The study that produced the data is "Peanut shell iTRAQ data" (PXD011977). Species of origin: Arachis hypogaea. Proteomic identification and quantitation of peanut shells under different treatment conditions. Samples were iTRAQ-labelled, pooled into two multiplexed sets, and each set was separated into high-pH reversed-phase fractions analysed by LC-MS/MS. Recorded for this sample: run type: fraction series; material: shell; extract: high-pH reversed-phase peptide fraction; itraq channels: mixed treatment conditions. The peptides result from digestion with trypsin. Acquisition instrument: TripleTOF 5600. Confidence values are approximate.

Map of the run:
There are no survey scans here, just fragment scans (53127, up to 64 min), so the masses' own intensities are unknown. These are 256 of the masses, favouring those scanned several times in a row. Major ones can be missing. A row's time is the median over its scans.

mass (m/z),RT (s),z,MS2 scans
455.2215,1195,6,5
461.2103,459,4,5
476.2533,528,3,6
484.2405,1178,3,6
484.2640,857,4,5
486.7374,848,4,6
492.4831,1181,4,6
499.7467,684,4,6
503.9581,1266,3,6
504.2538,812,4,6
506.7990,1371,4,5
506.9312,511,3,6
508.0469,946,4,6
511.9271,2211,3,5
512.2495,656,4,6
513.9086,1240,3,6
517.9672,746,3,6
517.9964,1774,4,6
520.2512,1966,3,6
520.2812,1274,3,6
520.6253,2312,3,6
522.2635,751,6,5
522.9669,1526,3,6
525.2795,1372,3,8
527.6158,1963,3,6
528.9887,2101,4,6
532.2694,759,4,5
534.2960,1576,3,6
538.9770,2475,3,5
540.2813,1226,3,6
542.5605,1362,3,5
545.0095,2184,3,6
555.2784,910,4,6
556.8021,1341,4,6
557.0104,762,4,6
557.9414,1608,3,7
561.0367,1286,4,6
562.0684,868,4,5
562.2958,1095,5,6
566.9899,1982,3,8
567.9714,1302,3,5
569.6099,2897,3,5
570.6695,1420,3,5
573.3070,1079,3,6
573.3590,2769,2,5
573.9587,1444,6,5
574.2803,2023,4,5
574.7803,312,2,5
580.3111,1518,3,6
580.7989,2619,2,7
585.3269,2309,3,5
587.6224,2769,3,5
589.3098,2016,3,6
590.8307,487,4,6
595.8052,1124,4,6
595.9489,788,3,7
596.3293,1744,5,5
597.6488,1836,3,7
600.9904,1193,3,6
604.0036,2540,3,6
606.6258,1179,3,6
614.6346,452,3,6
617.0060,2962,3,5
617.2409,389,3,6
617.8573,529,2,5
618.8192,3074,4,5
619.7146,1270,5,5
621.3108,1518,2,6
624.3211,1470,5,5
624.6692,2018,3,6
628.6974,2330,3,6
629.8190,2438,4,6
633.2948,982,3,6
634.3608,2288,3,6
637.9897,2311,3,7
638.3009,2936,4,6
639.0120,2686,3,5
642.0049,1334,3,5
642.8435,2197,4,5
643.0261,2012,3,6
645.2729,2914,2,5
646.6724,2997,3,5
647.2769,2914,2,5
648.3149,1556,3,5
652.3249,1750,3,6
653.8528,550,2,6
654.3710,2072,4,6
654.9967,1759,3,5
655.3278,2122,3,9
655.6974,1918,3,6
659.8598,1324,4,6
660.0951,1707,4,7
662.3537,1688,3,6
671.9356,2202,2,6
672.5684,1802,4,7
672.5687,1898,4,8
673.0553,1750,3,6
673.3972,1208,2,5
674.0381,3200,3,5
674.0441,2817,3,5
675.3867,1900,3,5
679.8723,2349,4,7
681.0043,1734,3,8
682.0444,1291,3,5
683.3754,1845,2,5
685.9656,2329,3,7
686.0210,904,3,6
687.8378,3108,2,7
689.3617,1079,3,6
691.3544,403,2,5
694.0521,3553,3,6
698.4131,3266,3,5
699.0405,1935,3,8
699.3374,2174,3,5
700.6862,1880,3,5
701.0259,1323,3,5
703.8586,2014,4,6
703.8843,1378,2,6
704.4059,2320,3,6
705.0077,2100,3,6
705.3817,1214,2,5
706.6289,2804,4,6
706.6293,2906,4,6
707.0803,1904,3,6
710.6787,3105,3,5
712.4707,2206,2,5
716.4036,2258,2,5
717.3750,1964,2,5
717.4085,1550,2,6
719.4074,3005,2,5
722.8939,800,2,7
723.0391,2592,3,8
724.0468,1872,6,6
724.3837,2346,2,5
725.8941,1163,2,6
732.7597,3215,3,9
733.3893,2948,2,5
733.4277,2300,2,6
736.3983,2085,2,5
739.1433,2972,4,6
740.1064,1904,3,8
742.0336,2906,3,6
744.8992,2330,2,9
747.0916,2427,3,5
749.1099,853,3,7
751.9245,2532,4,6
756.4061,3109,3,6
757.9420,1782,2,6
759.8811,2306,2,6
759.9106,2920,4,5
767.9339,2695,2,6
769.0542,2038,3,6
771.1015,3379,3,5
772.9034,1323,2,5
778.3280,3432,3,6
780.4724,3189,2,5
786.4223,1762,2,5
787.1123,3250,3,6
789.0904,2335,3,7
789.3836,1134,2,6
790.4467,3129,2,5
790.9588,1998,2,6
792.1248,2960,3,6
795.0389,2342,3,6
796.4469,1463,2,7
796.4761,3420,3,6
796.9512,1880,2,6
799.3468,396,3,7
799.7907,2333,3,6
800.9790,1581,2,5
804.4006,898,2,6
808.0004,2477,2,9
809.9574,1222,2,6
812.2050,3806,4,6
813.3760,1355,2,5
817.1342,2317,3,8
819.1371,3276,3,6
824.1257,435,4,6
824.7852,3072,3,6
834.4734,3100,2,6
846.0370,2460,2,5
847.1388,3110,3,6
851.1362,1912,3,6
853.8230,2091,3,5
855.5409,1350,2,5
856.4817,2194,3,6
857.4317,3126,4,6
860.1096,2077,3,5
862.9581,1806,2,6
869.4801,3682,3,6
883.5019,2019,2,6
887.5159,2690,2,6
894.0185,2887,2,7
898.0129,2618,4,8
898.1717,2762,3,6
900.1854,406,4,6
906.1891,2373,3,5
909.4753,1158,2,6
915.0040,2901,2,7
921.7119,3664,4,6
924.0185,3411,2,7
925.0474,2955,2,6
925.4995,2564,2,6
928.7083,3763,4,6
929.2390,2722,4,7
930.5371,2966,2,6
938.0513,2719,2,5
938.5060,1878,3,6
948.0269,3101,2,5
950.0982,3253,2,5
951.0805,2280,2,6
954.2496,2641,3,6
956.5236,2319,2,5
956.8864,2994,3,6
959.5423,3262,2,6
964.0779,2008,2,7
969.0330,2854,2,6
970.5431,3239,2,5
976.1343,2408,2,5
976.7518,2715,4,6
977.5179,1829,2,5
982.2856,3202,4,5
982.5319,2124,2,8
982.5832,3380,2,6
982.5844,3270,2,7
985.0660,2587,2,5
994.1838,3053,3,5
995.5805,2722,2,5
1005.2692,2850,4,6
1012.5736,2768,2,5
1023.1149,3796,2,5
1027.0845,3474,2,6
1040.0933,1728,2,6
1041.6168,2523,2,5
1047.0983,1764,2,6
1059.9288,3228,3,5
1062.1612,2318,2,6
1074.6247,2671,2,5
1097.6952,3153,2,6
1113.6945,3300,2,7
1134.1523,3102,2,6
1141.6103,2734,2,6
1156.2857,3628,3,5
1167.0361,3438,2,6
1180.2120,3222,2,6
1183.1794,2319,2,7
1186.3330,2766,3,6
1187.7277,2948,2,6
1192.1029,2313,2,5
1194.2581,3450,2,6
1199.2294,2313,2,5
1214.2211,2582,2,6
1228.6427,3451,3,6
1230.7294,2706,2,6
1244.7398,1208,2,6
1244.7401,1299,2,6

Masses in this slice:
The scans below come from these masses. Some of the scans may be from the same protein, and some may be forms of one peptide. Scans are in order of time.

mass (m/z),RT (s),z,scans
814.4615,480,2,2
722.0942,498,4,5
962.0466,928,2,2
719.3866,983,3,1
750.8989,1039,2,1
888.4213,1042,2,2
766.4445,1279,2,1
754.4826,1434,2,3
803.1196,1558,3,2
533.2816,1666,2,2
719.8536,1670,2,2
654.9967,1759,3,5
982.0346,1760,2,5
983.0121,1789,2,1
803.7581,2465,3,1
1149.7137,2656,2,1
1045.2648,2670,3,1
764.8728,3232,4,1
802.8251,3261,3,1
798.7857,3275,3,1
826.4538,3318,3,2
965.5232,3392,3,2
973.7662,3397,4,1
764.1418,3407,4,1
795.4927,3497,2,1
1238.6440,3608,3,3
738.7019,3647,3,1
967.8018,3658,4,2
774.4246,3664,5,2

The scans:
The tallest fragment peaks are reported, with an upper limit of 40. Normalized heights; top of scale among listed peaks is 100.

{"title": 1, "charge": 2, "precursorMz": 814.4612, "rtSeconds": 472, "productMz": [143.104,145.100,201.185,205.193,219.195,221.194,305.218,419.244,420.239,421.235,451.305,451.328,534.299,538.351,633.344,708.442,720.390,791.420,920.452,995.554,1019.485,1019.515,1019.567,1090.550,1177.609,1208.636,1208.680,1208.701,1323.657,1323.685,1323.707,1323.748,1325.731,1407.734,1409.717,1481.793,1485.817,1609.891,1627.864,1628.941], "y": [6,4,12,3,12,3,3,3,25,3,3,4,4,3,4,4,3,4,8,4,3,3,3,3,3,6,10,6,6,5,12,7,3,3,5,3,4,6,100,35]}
Call: [+304.2054]-N[+0.9840]NVSAEVASK[+304.2054] - firm
Protein: Triosephosphate isomerase (Ahy_B06g082725, A0A444YP41)
Ions assigned: 538.35 -> y_2 +SK[+304.2054], 708.44 -> y_4 +VA, 419.24 -> y_5 2+ +E, 995.55 -> y_7 +SA, 1208.68 -> y_9 +NV, 420.24 -> b_1 +[+304.2054]-N[+0.9840], 633.34 -> b_3 +NV, 720.39 -> b_4 +S, 791.42 -> b_5 +A, 920.45 -> b_6 +E, 1019.52 -> b_7 +V, 1090.55 -> b_8 +A, 1177.61 -> b_9 +S

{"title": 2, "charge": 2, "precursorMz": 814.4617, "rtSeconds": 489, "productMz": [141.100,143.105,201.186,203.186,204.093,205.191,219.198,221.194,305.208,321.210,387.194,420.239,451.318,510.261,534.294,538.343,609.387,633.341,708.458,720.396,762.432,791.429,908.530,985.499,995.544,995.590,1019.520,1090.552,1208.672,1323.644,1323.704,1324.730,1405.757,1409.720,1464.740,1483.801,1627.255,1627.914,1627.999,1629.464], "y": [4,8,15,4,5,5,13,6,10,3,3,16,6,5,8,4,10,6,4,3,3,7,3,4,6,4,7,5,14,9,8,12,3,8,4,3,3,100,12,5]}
Same precursor as scan 1 and at about the same time. Recurring here: that scan's b_3, b_4, b_5, b_7, b_8, y_2, y_4 and y_9.
Call: [+304.2054]-N[+0.9840]NVSAEVASK[+304.2054] - firm
Protein: Triosephosphate isomerase (Ahy_B06g082725, A0A444YP41)
Ions assigned: 451.32 -> y_1 +K[+304.2054], 538.34 -> y_2 +S, 609.39 -> y_3 +A, 708.46 -> y_4 +V, 908.53 -> y_6 +AE, 1208.67 -> y_9 +NVS, 420.24 -> b_1 +[+304.2054]-N[+0.9840], 633.34 -> b_3 +NV, 720.40 -> b_4 +S, 791.43 -> b_5 +A, 1019.52 -> b_7 +EV, 1090.55 -> b_8 +A, 1627.91 -> p

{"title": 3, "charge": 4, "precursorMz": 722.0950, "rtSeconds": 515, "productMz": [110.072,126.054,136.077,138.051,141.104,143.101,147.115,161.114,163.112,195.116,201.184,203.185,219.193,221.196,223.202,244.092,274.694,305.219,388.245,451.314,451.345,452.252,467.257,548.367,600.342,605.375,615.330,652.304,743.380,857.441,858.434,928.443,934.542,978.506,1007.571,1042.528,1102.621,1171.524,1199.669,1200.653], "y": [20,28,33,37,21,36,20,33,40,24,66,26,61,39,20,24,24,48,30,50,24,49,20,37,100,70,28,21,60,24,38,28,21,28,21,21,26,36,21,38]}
Call: [+304.2054]-M[+15.9949]YQGGAGGEVDDDAPPAGGSGAGPK[+304.2054] - good
Protein: Heat shock cognate 70 kDa protein (Ahy_A04g017187, A0A445DA98)
Ions assigned: 451.31 -> y_1 +K[+304.2054], 548.37 -> y_2 +P, 274.69 -> y_2 2+, 934.54 -> y_8, 1102.62 -> y_10 +PA, 1199.67 -> y_11 +P, 600.34 -> y_11 2+, 452.25 -> b_1 +[+304.2054]-M[+15.9949], 743.38 -> b_3 +YQ, 928.44 -> b_6 +GGA, 1171.52 -> b_9 +GGE, 978.51 -> b_8-CH4SO, 136.08 -> imm Y

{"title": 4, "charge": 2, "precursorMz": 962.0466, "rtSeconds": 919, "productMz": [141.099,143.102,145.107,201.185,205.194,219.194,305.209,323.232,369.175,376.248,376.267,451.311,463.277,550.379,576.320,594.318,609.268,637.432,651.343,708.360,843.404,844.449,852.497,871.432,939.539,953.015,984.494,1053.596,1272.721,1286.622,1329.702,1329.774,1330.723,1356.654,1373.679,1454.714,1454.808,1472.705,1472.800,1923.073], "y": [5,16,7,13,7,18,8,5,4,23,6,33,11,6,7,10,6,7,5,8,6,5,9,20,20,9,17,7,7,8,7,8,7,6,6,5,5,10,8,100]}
Call: [+304.2054]-ASMGGYISSQSVK[+304.2054] - firm
Protein: proteasome endopeptidase complex (Ahy_A08g041240, A0A445C227)
Ions assigned: 451.31 -> y_1 +K[+304.2054], 550.38 -> y_2 +V, 852.50 -> y_5 +SQS, 939.54 -> y_6 +S, 1272.72 -> y_9 +GYI, 1329.70 -> y_10 +G, 376.25 -> b_1 +[+304.2054]-A, 463.28 -> b_2 +S, 594.32 -> b_3 +M, 651.34 -> b_4 +G, 708.36 -> b_5 +G, 871.43 -> b_6 +Y, 984.49 -> b_7 +I, 1286.62 -> b_10 +SSQ, 1373.68 -> b_11 +S, 1472.71 -> b_12 +V, 576.32 -> b_3-H2O, 1356.65 -> b_11-NH3, 1454.71 -> b_12-H2O, 953.02 -> p-H2O 2+, 305.21 -> tag ion

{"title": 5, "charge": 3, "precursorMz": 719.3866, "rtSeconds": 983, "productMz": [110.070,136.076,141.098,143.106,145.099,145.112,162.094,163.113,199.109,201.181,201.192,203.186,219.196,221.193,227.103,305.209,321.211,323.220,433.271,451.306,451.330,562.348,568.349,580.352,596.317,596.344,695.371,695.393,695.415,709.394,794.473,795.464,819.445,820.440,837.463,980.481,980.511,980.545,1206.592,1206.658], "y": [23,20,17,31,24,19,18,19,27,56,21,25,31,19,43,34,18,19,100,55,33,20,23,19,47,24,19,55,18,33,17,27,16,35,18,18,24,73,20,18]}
Call: [+304.2054]-QYVVADPEIQEEK[+304.2054] - firm
Protein: protein-serine/threonine phosphatase (Ahy_B06g085752, A0A444YVF7)
Ions assigned: 580.35 -> y_2 +EK[+304.2054], 709.39 -> y_3 +E, 837.46 -> y_4 +Q, 433.27 -> b_1 +[+304.2054]-Q, 596.34 -> b_2 +Y, 695.39 -> b_3 +V, 794.47 -> b_4 +V, 980.55 -> b_6 +AD, 562.35 -> y_2-H2O, 819.45 -> y_4-H2O, 820.44 -> y_4-NH3, 568.35 -> a_2, 136.08 -> imm Y

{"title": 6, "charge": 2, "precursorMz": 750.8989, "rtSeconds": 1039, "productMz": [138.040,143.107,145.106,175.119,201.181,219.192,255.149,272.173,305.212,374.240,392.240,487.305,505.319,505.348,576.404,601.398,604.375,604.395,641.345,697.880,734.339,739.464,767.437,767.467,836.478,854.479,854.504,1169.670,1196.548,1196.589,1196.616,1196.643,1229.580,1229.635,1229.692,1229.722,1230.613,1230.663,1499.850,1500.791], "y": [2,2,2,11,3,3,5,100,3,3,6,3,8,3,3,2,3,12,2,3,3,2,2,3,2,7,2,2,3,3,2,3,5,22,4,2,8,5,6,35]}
Call: [+304.2054]-SLVYSPYDPR - firm
Protein: Uncharacterized protein (Ahy_Scaffold8g108541, A0A444WP08)
Ions assigned: 175.12 -> y_1 +R, 272.17 -> y_2 +P, 734.34 -> y_6, 392.24 -> b_1 +[+304.2054]-S, 604.40 -> b_3 +LV, 767.47 -> b_4 +Y, 854.50 -> b_5 +S, 1229.64 -> b_8 +PYD, 255.15 -> y_2-NH3, 836.48 -> b_5-H2O, 576.40 -> a_3, 739.46 -> a_4, 305.21 -> tag ion

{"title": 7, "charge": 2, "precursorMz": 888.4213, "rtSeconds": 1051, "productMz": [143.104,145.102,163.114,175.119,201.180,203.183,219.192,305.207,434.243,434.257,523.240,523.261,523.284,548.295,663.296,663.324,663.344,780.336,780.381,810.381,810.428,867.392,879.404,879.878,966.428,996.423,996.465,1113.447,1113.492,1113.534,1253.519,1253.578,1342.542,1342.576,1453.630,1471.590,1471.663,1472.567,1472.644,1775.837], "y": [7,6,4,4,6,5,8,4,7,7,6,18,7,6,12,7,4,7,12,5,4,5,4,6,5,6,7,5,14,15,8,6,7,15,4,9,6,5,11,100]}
Call: [+304.2054]-ENDFGEAADNFSR - firm
Protein: Tetratricopeptide SHNi-TPR domain-containing protein (Ahy_B05g079494, A0A444Z9Z3)
Ions assigned: 175.12 -> y_1 +R, 523.26 -> y_4 +NFS, 966.43 -> y_9, 1113.49 -> y_10 +F, 1342.58 -> y_12 +ND, 434.26 -> b_1 +[+304.2054]-E, 548.30 -> b_2 +N, 663.32 -> b_3 +D, 810.38 -> b_4 +F, 996.47 -> b_6 +GE, 1253.58 -> b_9 +AAD, 879.40 -> p-H2O 2+

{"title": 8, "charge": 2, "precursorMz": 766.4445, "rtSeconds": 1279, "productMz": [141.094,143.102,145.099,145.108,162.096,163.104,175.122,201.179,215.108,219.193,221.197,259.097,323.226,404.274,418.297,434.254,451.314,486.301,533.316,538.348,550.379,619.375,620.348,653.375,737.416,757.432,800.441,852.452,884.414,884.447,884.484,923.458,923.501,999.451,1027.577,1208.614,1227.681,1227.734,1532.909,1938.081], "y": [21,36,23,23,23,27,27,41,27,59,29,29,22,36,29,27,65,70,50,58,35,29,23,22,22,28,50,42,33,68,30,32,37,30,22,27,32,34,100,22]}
Call: [+304.2054]-SLNIFN[+0.9840]SK[+304.2054] - firm
Protein: Puromycin-sensitive aminopeptidase (Ahy_A03g012627, A0A445DU18)
Ions assigned: 451.31 -> y_1 +K[+304.2054], 538.35 -> y_2 +S, 653.38 -> y_3 +N[+0.9840], 800.44 -> y_4 +F, 1027.58 -> y_6 +NI, 619.38 -> b_3 +[+304.2054]-SLN, 757.43 -> p-H2O 2+

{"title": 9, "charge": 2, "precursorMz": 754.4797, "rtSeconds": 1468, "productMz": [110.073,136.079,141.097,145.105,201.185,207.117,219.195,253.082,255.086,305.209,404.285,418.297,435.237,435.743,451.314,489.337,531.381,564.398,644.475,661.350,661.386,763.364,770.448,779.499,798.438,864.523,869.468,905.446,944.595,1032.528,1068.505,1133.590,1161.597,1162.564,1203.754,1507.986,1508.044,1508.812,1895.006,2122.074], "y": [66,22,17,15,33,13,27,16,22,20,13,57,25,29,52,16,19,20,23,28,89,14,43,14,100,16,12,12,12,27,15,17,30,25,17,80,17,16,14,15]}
Call: [+304.2054]-LLLYHLK[+304.2054] - good; else [+304.2054]-LIIYHLK[+304.2054] - speculative
Protein: H15 domain-containing protein (Ahy_A06g026377, A0A445CKB3)
Ions assigned, taking the likeliest candidate: 451.31 -> y_1 +K[+304.2054], 564.40 -> y_2 +L, 864.52 -> y_4 +YH, 418.30 -> b_1 +[+304.2054]-L, 531.38 -> b_2 +L, 644.48 -> b_3 +L, 944.60 -> b_5 +YH, 1507.99 -> p, 110.07 -> imm H

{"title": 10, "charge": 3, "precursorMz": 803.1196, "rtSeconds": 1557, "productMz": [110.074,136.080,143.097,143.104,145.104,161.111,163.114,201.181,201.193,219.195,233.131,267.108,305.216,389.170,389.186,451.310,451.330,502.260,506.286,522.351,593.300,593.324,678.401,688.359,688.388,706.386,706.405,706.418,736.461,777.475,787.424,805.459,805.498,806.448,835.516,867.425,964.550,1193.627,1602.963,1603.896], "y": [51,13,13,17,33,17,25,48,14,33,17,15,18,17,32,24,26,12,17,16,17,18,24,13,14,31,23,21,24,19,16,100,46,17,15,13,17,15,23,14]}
Call: [+304.2054]-SNSLVPYQLHEVVDAK[+304.2054] - firm
Protein: Cysteine proteinase inhibitor (Ahy_A08g040602, A0A445C0E0)
Ions assigned: 451.31 -> y_1 +K[+304.2054], 522.35 -> y_2 +A, 736.46 -> y_4 +VD, 835.52 -> y_5 +V, 964.55 -> y_6 +E, 506.29 -> b_2 +[+304.2054]-SN, 593.32 -> b_3 +S, 706.41 -> b_4 +L, 805.46 -> b_5 +V, 1193.63 -> b_8 +PYQ, 688.39 -> b_4-H2O, 678.40 -> a_4, 777.48 -> a_5, 502.26 -> internal-PYQL, 110.07 -> imm H

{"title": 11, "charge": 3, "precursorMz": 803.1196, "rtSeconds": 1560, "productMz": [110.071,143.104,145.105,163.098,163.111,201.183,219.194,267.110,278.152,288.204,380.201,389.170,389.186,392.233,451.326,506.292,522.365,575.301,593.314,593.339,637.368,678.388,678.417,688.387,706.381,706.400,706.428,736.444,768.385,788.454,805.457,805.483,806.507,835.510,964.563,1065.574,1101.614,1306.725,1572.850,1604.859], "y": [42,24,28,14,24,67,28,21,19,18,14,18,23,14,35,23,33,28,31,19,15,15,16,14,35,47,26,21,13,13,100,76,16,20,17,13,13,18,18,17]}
Same precursor as scan 10 and at about the same time. Shared peaks include scan 10's b_2, b_3, b_4, y_4, y_5 and y_6.
Call: [+304.2054]-SNSLVPYQLHEVVDAK[+304.2054] - firm
Protein: Cysteine proteinase inhibitor (Ahy_A08g040602, A0A445C0E0)
Ions assigned: 451.33 -> y_1 +K[+304.2054], 522.37 -> y_2 +A, 736.44 -> y_4 +VD, 835.51 -> y_5 +V, 964.56 -> y_6 +E, 1101.61 -> y_7 +H, 506.29 -> b_2 +[+304.2054]-SN, 593.31 -> b_3 +S, 706.40 -> b_4 +L, 805.48 -> b_5 +V, 1065.57 -> b_7 +PY, 1306.73 -> b_9 +QL, 1572.85 -> b_11 +HE, 575.30 -> b_3-H2O, 688.39 -> b_4-H2O, 788.45 -> b_5-NH3, 267.11 -> internal-HE, 110.07 -> imm H

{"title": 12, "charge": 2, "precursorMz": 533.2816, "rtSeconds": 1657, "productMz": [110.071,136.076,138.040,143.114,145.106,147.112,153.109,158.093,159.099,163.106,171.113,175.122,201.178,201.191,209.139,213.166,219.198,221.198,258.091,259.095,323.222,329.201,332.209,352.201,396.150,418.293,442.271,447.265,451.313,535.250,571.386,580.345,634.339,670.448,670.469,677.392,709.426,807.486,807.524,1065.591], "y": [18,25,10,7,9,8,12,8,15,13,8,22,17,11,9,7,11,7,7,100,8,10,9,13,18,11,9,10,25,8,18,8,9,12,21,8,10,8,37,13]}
Call: none found

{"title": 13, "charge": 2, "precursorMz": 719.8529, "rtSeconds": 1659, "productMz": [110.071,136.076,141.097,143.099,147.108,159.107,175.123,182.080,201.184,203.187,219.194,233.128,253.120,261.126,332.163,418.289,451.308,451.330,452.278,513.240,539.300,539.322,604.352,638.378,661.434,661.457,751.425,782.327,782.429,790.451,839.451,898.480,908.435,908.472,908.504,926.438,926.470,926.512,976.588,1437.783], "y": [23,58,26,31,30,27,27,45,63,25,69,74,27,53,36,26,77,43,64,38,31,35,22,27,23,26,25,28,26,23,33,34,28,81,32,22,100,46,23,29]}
Call: [+304.2054]-FSVGSGSPYAY - firm
Protein: proteasome endopeptidase complex (Ahy_A08g041240, A0A445C227)
Ions assigned: 182.08 -> y_1 +Y, 253.12 -> y_2 +A, 513.24 -> y_4 +PY, 452.28 -> b_1 +[+304.2054]-F, 638.38 -> b_3 +SV, 782.43 -> b_5 +GS, 839.45 -> b_6 +G, 926.47 -> b_7 +S, 908.47 -> b_7-H2O, 136.08 -> imm Y

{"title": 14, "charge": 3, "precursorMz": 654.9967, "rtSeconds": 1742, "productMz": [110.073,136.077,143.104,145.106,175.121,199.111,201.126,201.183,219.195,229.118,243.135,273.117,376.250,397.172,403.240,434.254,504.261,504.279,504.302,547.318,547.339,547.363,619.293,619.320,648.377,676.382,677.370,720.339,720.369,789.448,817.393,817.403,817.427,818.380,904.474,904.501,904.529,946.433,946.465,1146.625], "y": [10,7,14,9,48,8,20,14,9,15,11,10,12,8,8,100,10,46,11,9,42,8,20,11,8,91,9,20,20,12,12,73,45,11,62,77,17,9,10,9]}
Call: [+304.2054]-EIEIDIEPTDTIDR - firm
Protein: Ubiquitin-like domain-containing protein (Ahy_A07g034301, A0A444Y0B6)
Ions assigned: 175.12 -> y_1 +R, 504.28 -> y_4 +TID, 619.29 -> y_5 +D, 720.34 -> y_6 +T, 817.40 -> y_7 +P, 946.43 -> y_8 +E, 434.25 -> b_1 +[+304.2054]-E, 547.34 -> b_2 +I, 676.38 -> b_3 +E, 904.50 -> b_5 +ID, 1146.63 -> b_7 +IE, 273.12 -> y_2-NH3, 648.38 -> a_3, 229.12 -> internal-ID, 243.14 -> internal-IE

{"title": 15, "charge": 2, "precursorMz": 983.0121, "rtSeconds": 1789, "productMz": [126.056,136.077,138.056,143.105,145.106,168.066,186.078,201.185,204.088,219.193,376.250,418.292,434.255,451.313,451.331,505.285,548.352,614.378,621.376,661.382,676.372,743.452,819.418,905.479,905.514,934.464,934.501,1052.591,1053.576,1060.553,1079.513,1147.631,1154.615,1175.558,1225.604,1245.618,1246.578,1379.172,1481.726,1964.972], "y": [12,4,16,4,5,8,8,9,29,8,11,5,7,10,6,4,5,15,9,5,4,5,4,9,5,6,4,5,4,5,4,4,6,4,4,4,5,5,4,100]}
Call: [+304.2054]-AAASDYMQSDVSFLR - tentative
Protein: RRM domain-containing protein (Ahy_A08g038727, A0A445BU71), if the peptide is right
Ions assigned: 621.38 -> y_5, 1245.62 -> y_10, 376.25 -> b_1 +[+304.2054]-A, 505.29 -> y_4-NH3, 934.46 -> y_8-NH3, 1964.97 -> p, 136.08 -> imm Y

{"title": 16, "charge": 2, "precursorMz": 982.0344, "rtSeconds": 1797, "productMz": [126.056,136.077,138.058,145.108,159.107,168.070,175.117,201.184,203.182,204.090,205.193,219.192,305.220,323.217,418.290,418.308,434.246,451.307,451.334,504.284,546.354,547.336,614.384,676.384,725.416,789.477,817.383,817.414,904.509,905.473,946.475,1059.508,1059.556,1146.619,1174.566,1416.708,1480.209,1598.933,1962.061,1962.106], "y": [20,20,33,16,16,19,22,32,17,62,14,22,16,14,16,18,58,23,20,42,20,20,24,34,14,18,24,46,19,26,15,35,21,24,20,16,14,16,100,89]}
Same neutral mass as scan 14, in a different charge state. The peaks in common include that scan's b_2, b_3, b_5, b_7, y_1, y_4 and y_7.
Call: [+304.2054]-EIEIDIEPTDTIDR - firm
Protein: Ubiquitin-like domain-containing protein (Ahy_A07g034301, A0A444Y0B6)
Ions assigned: 175.12 -> y_1 +R, 504.28 -> y_4 +TID, 817.41 -> y_7 +PTD, 1059.56 -> y_9 +IE, 1174.57 -> y_10 +D, 1416.71 -> y_12 +EI, 547.34 -> b_2 +[+304.2054]-EI, 676.38 -> b_3 +E, 789.48 -> b_4 +I, 904.51 -> b_5 +D, 1146.62 -> b_7 +IE

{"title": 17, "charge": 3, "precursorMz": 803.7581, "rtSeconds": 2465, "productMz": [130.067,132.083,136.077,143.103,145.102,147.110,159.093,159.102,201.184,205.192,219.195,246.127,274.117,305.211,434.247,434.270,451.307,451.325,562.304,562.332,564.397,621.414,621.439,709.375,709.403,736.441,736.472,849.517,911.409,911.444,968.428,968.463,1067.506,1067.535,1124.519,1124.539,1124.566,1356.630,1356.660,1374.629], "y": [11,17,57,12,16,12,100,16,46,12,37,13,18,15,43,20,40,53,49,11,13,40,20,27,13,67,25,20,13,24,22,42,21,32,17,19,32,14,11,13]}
Call: [+304.2054]-EQFSDGVGYSWIDGLK[+304.2054] - firm
Protein: Asparagine synthetase [glutamine-hydrolyzing] (Ahy_B09g098235, A0A444XRE2)
Ions assigned: 451.33 -> y_1 +K[+304.2054], 564.40 -> y_2 +L, 621.41 -> y_3 +G, 736.44 -> y_4 +D, 849.52 -> y_5 +I, 434.25 -> b_1 +[+304.2054]-E, 562.30 -> b_2 +Q, 709.38 -> b_3 +F, 911.44 -> b_5 +SD, 968.46 -> b_6 +G, 1067.54 -> b_7 +V, 1124.57 -> b_8 +G, 1374.63 -> b_10 +YS, 1356.63 -> b_10-H2O, 274.12 -> internal-SW, 136.08 -> imm Y, 159.09 -> imm W, 305.21 -> tag ion

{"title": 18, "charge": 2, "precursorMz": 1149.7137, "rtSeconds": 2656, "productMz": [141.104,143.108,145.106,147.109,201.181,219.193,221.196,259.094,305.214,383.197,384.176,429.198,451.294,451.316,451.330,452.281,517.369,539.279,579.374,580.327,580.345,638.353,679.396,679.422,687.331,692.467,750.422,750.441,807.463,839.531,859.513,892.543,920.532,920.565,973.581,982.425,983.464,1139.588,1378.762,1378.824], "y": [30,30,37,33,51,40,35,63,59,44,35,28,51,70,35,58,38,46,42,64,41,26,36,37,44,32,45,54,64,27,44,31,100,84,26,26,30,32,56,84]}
Call: [+304.2054]-VLGLGDLGVHGIGIAIGK[+304.2054] selected as M+1 - tentative
Protein: Malic enzyme (Ahy_A02g010012, A0A445EIS2), if the peptide is right
Ions assigned: 451.32 -> y_1 +K[+304.2054], 692.47 -> y_4 +AIG, 517.37 -> b_2 +[+304.2054]-VL, 859.51 -> b_6, 305.21 -> tag ion

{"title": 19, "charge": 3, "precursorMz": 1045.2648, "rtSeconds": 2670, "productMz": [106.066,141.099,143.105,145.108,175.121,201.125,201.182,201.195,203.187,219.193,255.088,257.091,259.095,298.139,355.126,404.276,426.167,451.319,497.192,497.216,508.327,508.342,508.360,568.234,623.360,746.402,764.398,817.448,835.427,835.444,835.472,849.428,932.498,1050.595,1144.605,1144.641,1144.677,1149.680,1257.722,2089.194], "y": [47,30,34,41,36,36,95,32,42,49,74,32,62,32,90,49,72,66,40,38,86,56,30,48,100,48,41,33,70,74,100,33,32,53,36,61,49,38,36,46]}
Call: [+304.2054]-VEGSSAPLVLDGQDLSLVSIQVNGK[+304.2054] - good
Protein: Puromycin-sensitive aminopeptidase (Ahy_A03g012627, A0A445DU18)
Ions assigned: 451.32 -> y_1 +K[+304.2054], 508.34 -> y_2 +G, 2089.19 -> y_17, 404.28 -> b_1 +[+304.2054]-V, 764.40 -> b_5, 835.44 -> b_6 +A, 932.50 -> b_7 +P, 1144.64 -> b_9 +LV, 1257.72 -> b_10 +L, 746.40 -> b_5-H2O, 817.45 -> b_6-H2O

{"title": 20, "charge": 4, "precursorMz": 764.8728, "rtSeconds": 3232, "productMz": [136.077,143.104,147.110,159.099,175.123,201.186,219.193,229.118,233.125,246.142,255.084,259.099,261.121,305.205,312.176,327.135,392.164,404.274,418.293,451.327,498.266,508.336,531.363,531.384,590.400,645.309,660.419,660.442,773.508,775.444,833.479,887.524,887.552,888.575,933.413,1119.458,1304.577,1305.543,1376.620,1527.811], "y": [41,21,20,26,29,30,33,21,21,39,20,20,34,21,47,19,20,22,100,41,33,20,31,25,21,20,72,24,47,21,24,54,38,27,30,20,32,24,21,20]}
Call: [+304.2054]-IIEINPYMLGTMAGGAADC[+57.0215]QFWHR selected as M+1 - good
Protein: proteasome endopeptidase complex (Ahy_A08g041240, A0A445C227)
Ions assigned: 312.18 -> y_2 +HR, 498.27 -> y_3 +W, 933.41 -> y_6 +C[+57.0215]QF, 1119.46 -> y_8 +AD, 1304.58 -> y_11 +GGA, 418.29 -> b_1 +[+304.2054]-I, 531.38 -> b_2 +I, 660.42 -> b_3 +E, 773.51 -> b_4 +I, 887.55 -> b_5 +N, 392.16 -> internal-PYM, 136.08 -> imm Y

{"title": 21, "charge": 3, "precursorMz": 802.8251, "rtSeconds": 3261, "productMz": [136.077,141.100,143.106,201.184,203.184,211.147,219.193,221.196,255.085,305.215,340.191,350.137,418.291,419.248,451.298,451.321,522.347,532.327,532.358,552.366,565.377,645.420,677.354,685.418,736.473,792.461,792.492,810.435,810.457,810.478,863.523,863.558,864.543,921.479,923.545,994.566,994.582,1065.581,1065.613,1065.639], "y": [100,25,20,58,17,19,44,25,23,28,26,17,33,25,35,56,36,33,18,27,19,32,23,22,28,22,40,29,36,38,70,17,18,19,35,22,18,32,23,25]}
Call: [+304.2054]-NLLFAPLELQNIALTK[+304.2054] - good
Protein: Uncharacterized protein (Ahy_B09g095505, A0A444XEC9)
Ions assigned: 451.32 -> y_1 +K[+304.2054], 552.37 -> y_2 +T, 736.47 -> y_4 +AL, 419.25 -> b_1 +[+304.2054]-N, 532.33 -> b_2 +L, 645.42 -> b_3 +L, 792.49 -> b_4 +F, 863.52 -> b_5 +A
Apparently also in the isolation window: [+304.2054]-LFTSGIAAFYEGYYAK[+304.2054] (3+), giving 685.42 -> y_3, 810.46 -> b_5, 923.55 -> b_6, 994.58 -> b_7, 1065.61 -> b_8

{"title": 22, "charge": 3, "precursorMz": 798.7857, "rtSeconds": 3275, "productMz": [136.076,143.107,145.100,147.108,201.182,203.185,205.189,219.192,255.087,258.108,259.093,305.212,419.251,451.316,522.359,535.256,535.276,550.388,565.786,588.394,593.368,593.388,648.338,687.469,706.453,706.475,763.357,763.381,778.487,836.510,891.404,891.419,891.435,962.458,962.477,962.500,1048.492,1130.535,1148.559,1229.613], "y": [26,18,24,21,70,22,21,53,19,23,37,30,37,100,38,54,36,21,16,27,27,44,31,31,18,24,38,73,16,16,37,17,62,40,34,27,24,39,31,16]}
Call: [+304.2054]-DDLDQAVSVLAQEIAAK[+304.2054] - firm
Protein: Delta(3,5)-Delta(2,4)-dienoyl-CoA isomerase (Ahy_A09g041696, A0A445BDI0)
Ions assigned: 451.32 -> y_1 +K[+304.2054], 522.36 -> y_2 +A, 593.39 -> y_3 +A, 706.48 -> y_4 +I, 535.28 -> b_2 +[+304.2054]-DD, 648.34 -> b_3 +L, 763.38 -> b_4 +D, 891.44 -> b_5 +Q, 962.48 -> b_6 +A, 1148.56 -> b_8 +VS, 1229.61 -> b_9-H2O, 305.21 -> tag ion

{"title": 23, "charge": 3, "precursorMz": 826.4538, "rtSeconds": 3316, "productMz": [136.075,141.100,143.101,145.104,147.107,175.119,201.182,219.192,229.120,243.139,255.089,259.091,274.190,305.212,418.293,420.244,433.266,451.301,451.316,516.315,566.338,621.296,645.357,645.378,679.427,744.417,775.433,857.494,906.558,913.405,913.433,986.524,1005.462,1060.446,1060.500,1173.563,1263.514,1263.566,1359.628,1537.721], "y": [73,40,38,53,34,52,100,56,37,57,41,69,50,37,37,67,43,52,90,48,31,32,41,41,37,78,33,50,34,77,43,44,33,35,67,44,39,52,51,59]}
Call: [+304.2054]-DGSGYEFLGEIVVQLDK[+304.2054] - firm
Protein: Puromycin-sensitive aminopeptidase (Ahy_A03g012627, A0A445DU18)
Ions assigned: 451.32 -> y_1 +K[+304.2054], 566.34 -> y_2 +D, 679.43 -> y_3 +L, 906.56 -> y_5 +VQ, 420.24 -> b_1 +[+304.2054]-D, 913.43 -> b_6, 1060.50 -> b_7 +F, 1173.56 -> b_8 +L, 1359.63 -> b_10 +GE, 136.08 -> imm Y, 305.21 -> tag ion

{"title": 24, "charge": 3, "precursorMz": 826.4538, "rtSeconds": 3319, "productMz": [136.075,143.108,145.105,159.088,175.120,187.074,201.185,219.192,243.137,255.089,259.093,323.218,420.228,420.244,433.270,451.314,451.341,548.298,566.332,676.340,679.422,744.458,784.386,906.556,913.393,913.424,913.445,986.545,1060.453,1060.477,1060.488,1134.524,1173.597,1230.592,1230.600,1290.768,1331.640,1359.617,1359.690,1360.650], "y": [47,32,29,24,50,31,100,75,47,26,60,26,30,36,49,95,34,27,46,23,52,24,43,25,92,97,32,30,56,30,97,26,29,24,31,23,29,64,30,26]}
The same precursor as scan 23 and at about the same time. Shared peaks include that scan's b_1, b_6, b_7, b_10, y_1, y_3 and y_5.
Call: [+304.2054]-DGSGYEFLGEIVVQLDK[+304.2054] - firm
Protein: Puromycin-sensitive aminopeptidase (Ahy_A03g012627, A0A445DU18)
Ions assigned: 451.31 -> y_1 +K[+304.2054], 679.42 -> y_3 +LD, 906.56 -> y_5 +VQ, 420.24 -> b_1 +[+304.2054]-D, 784.39 -> b_5, 913.42 -> b_6 +E, 1060.49 -> b_7 +F, 1230.59 -> b_9 +LG, 1359.62 -> b_10 +E, 1331.64 -> a_10, 136.08 -> imm Y

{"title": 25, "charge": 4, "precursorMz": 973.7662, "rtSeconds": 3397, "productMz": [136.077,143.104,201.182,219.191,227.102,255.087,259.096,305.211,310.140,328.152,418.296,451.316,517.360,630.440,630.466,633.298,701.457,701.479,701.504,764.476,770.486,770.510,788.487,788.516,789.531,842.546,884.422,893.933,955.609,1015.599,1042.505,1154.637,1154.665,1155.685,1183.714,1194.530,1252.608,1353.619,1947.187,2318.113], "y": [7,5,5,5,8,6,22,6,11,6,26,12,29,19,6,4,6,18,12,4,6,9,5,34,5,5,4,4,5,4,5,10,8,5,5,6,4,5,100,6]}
Call: [+304.2054]-LVLASPETASDADYAAILGVIGHEYFHNWTGNR - good
Protein: Puromycin-sensitive aminopeptidase (Ahy_A03g012627, A0A445DU18)
Ions assigned: 633.30 -> y_5, 884.42 -> y_7 +HN, 1194.53 -> y_9 +YF, 893.93 -> y_15 2+, 1042.51 -> y_18 2+ +AIL, 2318.11 -> y_20 +YA, 1252.61 -> y_22 2+ +AD, 1353.62 -> y_24 2+ +SD, 418.30 -> b_1 +[+304.2054]-L, 517.36 -> b_2 +V, 630.44 -> b_3 +L, 701.48 -> b_4 +A, 788.52 -> b_5 +S, 770.51 -> b_5-H2O, 136.08 -> imm Y, 305.21 -> tag ion

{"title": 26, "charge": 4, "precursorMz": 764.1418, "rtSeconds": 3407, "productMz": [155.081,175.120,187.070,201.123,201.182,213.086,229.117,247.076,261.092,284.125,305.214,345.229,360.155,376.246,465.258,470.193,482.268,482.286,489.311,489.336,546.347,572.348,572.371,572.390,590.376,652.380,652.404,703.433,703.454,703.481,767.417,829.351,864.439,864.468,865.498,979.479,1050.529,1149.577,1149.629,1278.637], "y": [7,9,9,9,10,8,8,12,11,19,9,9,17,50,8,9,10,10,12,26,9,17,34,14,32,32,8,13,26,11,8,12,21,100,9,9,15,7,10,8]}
Call: [+304.2054]-AITLPGEGEIMDLMEVADPDAVHAVR - firm
Protein: Puromycin-sensitive aminopeptidase (Ahy_A03g012627, A0A445DU18)
Ions assigned: 175.12 -> y_1 +R, 345.23 -> y_3 +AV, 482.29 -> y_4 +H, 652.38 -> y_6 +AV, 767.42 -> y_7 +D, 864.47 -> y_8 +P, 979.48 -> y_9 +D, 1050.53 -> y_10 +A, 1278.64 -> y_12 +EV, 376.25 -> b_1 +[+304.2054]-A, 489.34 -> b_2 +I, 590.38 -> b_3 +T, 703.45 -> b_4 +L, 465.26 -> y_4-NH3, 572.37 -> b_3-H2O, 155.08 -> internal-PG, 187.07 -> internal-GE, 201.12 -> internal-DL-CO, 213.09 -> internal-DP, 229.12 -> internal-DL, 261.09 -> internal-ME, 284.13 -> internal-PGE, 360.16 -> internal-IMD, 305.21 -> tag ion

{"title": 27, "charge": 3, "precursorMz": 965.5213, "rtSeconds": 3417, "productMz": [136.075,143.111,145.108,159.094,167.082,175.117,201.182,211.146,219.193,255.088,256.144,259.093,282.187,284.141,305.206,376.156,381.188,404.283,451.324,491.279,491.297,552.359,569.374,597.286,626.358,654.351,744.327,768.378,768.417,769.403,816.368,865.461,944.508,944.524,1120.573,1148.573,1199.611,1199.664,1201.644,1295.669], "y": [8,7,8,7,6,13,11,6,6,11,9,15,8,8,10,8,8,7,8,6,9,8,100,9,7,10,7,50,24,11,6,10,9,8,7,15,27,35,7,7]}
Call: [+304.2054]-WYNPPWFSEAIPSAPYDPLALR - good
Protein: a variant or close relative of Asparagine synthetase [glutamine-hydrolyzing] (Ahy_B09g098235, A0A444XRE2)
Ions assigned: 175.12 -> y_1 +R, 569.37 -> y_5, 944.52 -> y_8 +PYD, 1199.66 -> y_11 +PSA, 491.30 -> b_1 +[+304.2054]-W, 654.35 -> b_2 +Y, 865.46 -> b_4 +NP, 1148.57 -> b_6 +PW, 1295.67 -> b_7 +F, 552.36 -> y_5-NH3, 944.51 -> b_5-H2O, 626.36 -> a_2, 211.15 -> internal-IP, 256.14 -> internal-PW-CO, 284.14 -> internal-PW, 136.08 -> imm Y, 159.09 -> imm W

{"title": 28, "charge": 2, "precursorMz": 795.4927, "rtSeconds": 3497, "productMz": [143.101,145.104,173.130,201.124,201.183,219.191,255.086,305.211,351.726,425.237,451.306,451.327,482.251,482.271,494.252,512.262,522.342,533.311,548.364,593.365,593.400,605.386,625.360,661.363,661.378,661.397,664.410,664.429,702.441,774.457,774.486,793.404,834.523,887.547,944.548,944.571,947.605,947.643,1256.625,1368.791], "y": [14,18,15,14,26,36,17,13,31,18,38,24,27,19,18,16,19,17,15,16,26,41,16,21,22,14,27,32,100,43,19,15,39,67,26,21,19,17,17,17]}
Call: SILSEILGIAAAK[+304.2054] - firm
Protein: Tetratricopeptide SHNi-TPR domain-containing protein (Ahy_B05g079494, A0A444Z9Z3)
Ions assigned: 451.33 -> y_1 +K[+304.2054], 593.40 -> y_3 +AA, 664.43 -> y_4 +A, 834.52 -> y_6 +GI, 947.61 -> y_7 +L, 201.12 -> b_2 +SI, 522.34 -> y_8-NH3 2+, 512.26 -> b_5-H2O, 625.36 -> b_6-H2O, 173.13 -> a_2, 305.21 -> tag ion

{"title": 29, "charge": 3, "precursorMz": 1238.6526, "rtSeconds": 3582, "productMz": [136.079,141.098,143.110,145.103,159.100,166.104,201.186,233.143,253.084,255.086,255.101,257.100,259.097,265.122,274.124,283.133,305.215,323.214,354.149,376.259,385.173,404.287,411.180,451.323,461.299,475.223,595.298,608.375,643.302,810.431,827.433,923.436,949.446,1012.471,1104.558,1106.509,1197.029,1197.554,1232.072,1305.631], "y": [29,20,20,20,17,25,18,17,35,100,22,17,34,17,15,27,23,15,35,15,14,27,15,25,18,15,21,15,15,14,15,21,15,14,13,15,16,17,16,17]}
Call: unknown

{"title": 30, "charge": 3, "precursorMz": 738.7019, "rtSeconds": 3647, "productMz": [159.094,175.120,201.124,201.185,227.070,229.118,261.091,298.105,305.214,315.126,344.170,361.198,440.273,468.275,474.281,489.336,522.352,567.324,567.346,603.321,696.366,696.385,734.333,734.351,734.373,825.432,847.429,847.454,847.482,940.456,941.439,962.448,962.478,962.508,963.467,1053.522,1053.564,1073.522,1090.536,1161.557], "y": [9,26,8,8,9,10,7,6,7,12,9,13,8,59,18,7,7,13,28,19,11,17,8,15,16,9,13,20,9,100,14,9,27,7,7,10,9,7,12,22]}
Call: [+304.2054]-YVEEDIAQDLMELWR - firm
Protein: Nardilysin-like (Ahy_A01g004270, A0A445EVC8)
Ions assigned: 175.12 -> y_1 +R, 361.20 -> y_2 +W, 474.28 -> y_3 +L, 603.32 -> y_4 +E, 734.37 -> y_5 +M, 847.45 -> y_6 +L, 962.48 -> y_7 +D, 1090.54 -> y_8 +Q, 1161.56 -> y_9 +A, 468.28 -> b_1 +[+304.2054]-Y, 567.35 -> b_2 +V, 696.39 -> b_3 +E, 825.43 -> b_4 +E, 940.46 -> b_5 +D, 1053.52 -> b_6 +I, 344.17 -> y_2-NH3, 1073.52 -> y_8-NH3, 440.27 -> a_1, 201.12 -> internal-VE-CO, 229.12 -> internal-VE, 261.09 -> internal-ME, 159.09 -> imm W, 305.21 -> tag ion

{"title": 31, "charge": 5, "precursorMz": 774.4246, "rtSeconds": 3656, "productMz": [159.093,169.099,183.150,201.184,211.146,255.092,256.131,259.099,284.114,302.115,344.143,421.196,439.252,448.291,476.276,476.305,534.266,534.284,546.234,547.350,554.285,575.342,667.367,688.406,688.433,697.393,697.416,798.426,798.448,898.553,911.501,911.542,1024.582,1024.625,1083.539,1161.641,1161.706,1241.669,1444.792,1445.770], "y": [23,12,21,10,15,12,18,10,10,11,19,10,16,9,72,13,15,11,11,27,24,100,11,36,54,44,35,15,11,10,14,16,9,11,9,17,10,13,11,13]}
Call: [+304.2054]-GNVLPIIDDIMAVDWVSPALPADHLLTPPGSAIR - good
Protein: Stress-response A/B barrel domain-containing protein (Ahy_A01g001696, A0A445EPH2)
Ions assigned: 697.39 -> y_7, 798.45 -> y_8 +T, 911.54 -> y_9 +L, 1024.63 -> y_10 +L, 1444.79 -> y_14, 476.28 -> b_2 +[+304.2054]-GN, 575.34 -> b_3 +V, 688.43 -> b_4 +L, 898.55 -> b_6 +PI, 547.35 -> a_3, 169.10 -> internal-PA, 183.15 -> internal-LP-CO, 211.15 -> internal-LP, 256.13 -> internal-SPA, 302.12 -> internal-DW, 344.14 -> internal-IDD, 439.25 -> internal-PIID, 534.27 -> internal-PADHL, 554.29 -> internal-PIIDD, 667.37 -> internal-PIIDDI, 159.09 -> imm W

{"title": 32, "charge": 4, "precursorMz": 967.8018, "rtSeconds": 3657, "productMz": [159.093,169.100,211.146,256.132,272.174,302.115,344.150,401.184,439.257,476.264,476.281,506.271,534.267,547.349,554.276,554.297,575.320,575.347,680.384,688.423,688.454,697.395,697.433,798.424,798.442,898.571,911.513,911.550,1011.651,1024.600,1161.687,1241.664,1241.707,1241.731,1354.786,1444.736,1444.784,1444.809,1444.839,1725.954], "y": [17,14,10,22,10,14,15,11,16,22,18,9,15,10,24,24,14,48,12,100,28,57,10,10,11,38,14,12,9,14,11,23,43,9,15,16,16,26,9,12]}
The same neutral mass as scan 31, in a different charge state and at about the same time. Shared peaks include scan 31's b_2, b_3, b_4, b_6, y_7, y_8 and y_14.
Call: [+304.2054]-GNVLPIIDDIMAVDWVSPALPADHLLTPPGSAIR - good
Protein: Stress-response A/B barrel domain-containing protein (Ahy_A01g001696, A0A445EPH2)
Ions assigned: 697.40 -> y_7, 798.44 -> y_8 +T, 911.51 -> y_9 +L, 1024.60 -> y_10 +L, 1161.69 -> y_11 +H, 1444.78 -> y_14 +PAD, 1725.95 -> y_17 +PAL, 476.28 -> b_2 +[+304.2054]-GN, 575.35 -> b_3 +V, 688.42 -> b_4 +L, 898.57 -> b_6 +PI, 1011.65 -> b_7 +I, 1241.71 -> b_9 +DD, 1354.79 -> b_10 +I, 680.38 -> y_7-NH3, 547.35 -> a_3, 302.12 -> internal-DW, 401.18 -> internal-VDW, 439.26 -> internal-PIID, 534.27 -> internal-PADHL, 554.28 -> internal-PIIDD, 159.09 -> imm W

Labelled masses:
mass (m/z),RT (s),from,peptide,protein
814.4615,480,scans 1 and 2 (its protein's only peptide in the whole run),[+304.2054]-N[+0.9840]NVSAEVASK[+304.2054],Triosephosphate isomerase (A0A444YP41) (rests on one peptide)
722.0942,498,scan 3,[+304.2054]-M[+15.9949]YQGGAGGEVDDDAPPAGGSGAGPK[+304.2054],Heat shock cognate 70 kDa protein (A0A445DA98)
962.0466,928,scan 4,[+304.2054]-ASMGGYISSQSVK[+304.2054],proteasome endopeptidase complex (A0A445C227)
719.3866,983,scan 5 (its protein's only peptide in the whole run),[+304.2054]-QYVVADPEIQEEK[+304.2054],protein-serine/threonine phosphatase (A0A444YVF7) (rests on one peptide)
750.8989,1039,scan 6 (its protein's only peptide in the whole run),[+304.2054]-SLVYSPYDPR,Uncharacterized protein (A0A444WP08) (rests on one peptide)
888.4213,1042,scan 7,[+304.2054]-ENDFGEAADNFSR,Tetratricopeptide SHNi-TPR domain-containing protein (A0A444Z9Z3)
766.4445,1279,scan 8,[+304.2054]-SLNIFN[+0.9840]SK[+304.2054],Puromycin-sensitive aminopeptidase (A0A445DU18)
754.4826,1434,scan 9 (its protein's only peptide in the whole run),[+304.2054]-LLLYHLK[+304.2054],H15 domain-containing protein (A0A445CKB3) (rests on one peptide)
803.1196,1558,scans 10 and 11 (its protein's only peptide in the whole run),[+304.2054]-SNSLVPYQLHEVVDAK[+304.2054],Cysteine proteinase inhibitor (A0A445C0E0) (rests on one peptide)
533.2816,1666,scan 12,unknown,-
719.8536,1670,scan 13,[+304.2054]-FSVGSGSPYAY,proteasome endopeptidase complex (A0A445C227)
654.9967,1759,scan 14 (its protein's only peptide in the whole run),[+304.2054]-EIEIDIEPTDTIDR,Ubiquitin-like domain-containing protein (A0A444Y0B6) (rests on one peptide)
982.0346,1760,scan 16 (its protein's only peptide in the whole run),[+304.2054]-EIEIDIEPTDTIDR,Ubiquitin-like domain-containing protein (A0A444Y0B6) (rests on one peptide)
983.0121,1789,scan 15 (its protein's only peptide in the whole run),[+304.2054]-AAASDYMQSDVSFLR (uncertain),"RRM domain-containing protein (A0A445BU71), if the peptide is right (rests on one peptide)"
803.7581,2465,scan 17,[+304.2054]-EQFSDGVGYSWIDGLK[+304.2054],Asparagine synthetase [glutamine-hydrolyzing] (A0A444XRE2)
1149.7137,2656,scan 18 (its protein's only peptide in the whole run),[+304.2054]-VLGLGDLGVHGIGIAIGK[+304.2054] selected as M+1 (uncertain),"Malic enzyme (A0A445EIS2), if the peptide is right (rests on one peptide)"
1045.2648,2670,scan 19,[+304.2054]-VEGSSAPLVLDGQDLSLVSIQVNGK[+304.2054],Puromycin-sensitive aminopeptidase (A0A445DU18)
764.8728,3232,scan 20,[+304.2054]-IIEINPYMLGTMAGGAADC[+57.0215]QFWHR selected as M+1,proteasome endopeptidase complex (A0A445C227)
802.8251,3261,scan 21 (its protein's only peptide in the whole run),[+304.2054]-NLLFAPLELQNIALTK[+304.2054],Uncharacterized protein (A0A444XEC9) (rests on one peptide)
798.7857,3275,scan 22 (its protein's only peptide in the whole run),[+304.2054]-DDLDQAVSVLAQEIAAK[+304.2054],"Delta(3,5)-Delta(2,4)-dienoyl-CoA isomerase (A0A445BDI0) (rests on one peptide)"
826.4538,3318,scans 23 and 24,[+304.2054]-DGSGYEFLGEIVVQLDK[+304.2054],Puromycin-sensitive aminopeptidase (A0A445DU18)
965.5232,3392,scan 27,[+304.2054]-WYNPPWFSEAIPSAPYDPLALR,a variant or close relative of Asparagine synthetase [glutamine-hydrolyzing] (A0A444XRE2)
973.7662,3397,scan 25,[+304.2054]-LVLASPETASDADYAAILGVIGHEYFHNWTGNR,Puromycin-sensitive aminopeptidase (A0A445DU18)
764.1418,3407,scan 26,[+304.2054]-AITLPGEGEIMDLMEVADPDAVHAVR,Puromycin-sensitive aminopeptidase (A0A445DU18)
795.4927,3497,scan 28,SILSEILGIAAAK[+304.2054],Tetratricopeptide SHNi-TPR domain-containing protein (A0A444Z9Z3)
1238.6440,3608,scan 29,unknown,-
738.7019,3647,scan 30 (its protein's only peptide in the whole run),[+304.2054]-YVEEDIAQDLMELWR,Nardilysin-like (A0A445EVC8) (rests on one peptide)
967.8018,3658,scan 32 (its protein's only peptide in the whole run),[+304.2054]-GNVLPIIDDIMAVDWVSPALPADHLLTPPGSAIR,Stress-response A/B barrel domain-containing protein (A0A445EPH2) (rests on one peptide)
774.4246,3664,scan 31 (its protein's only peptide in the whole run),[+304.2054]-GNVLPIIDDIMAVDWVSPALPADHLLTPPGSAIR,Stress-response A/B barrel domain-containing protein (A0A445EPH2) (rests on one peptide)

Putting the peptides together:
- Scans 4, 13 and 20: 3 peptides of proteasome endopeptidase complex (Ahy_A08g041240, A0A445C227). These scans cover residues 897-909, 911-934 and 1003-1013 of its 1094 residues.
- Scans 7 and 28: 2 peptides of Tetratricopeptide SHNi-TPR domain-containing protein (Ahy_B05g079494, A0A444Z9Z3). These scans cover residues 92-104 and 462-474 of its 556 residues.
- Scans 8, 19, 23, 24, 25 and 26: 5 peptides of Puromycin-sensitive aminopeptidase (Ahy_A03g012627, A0A445DU18). These scans cover residues 139-163, 365-405, 767-792 and 952-968 of its 1022 residues.
- Scans 17 and 27: 2 peptides of Asparagine synthetase [glutamine-hydrolyzing] (Ahy_B09g098235, A0A444XRE2) or of its close relatives.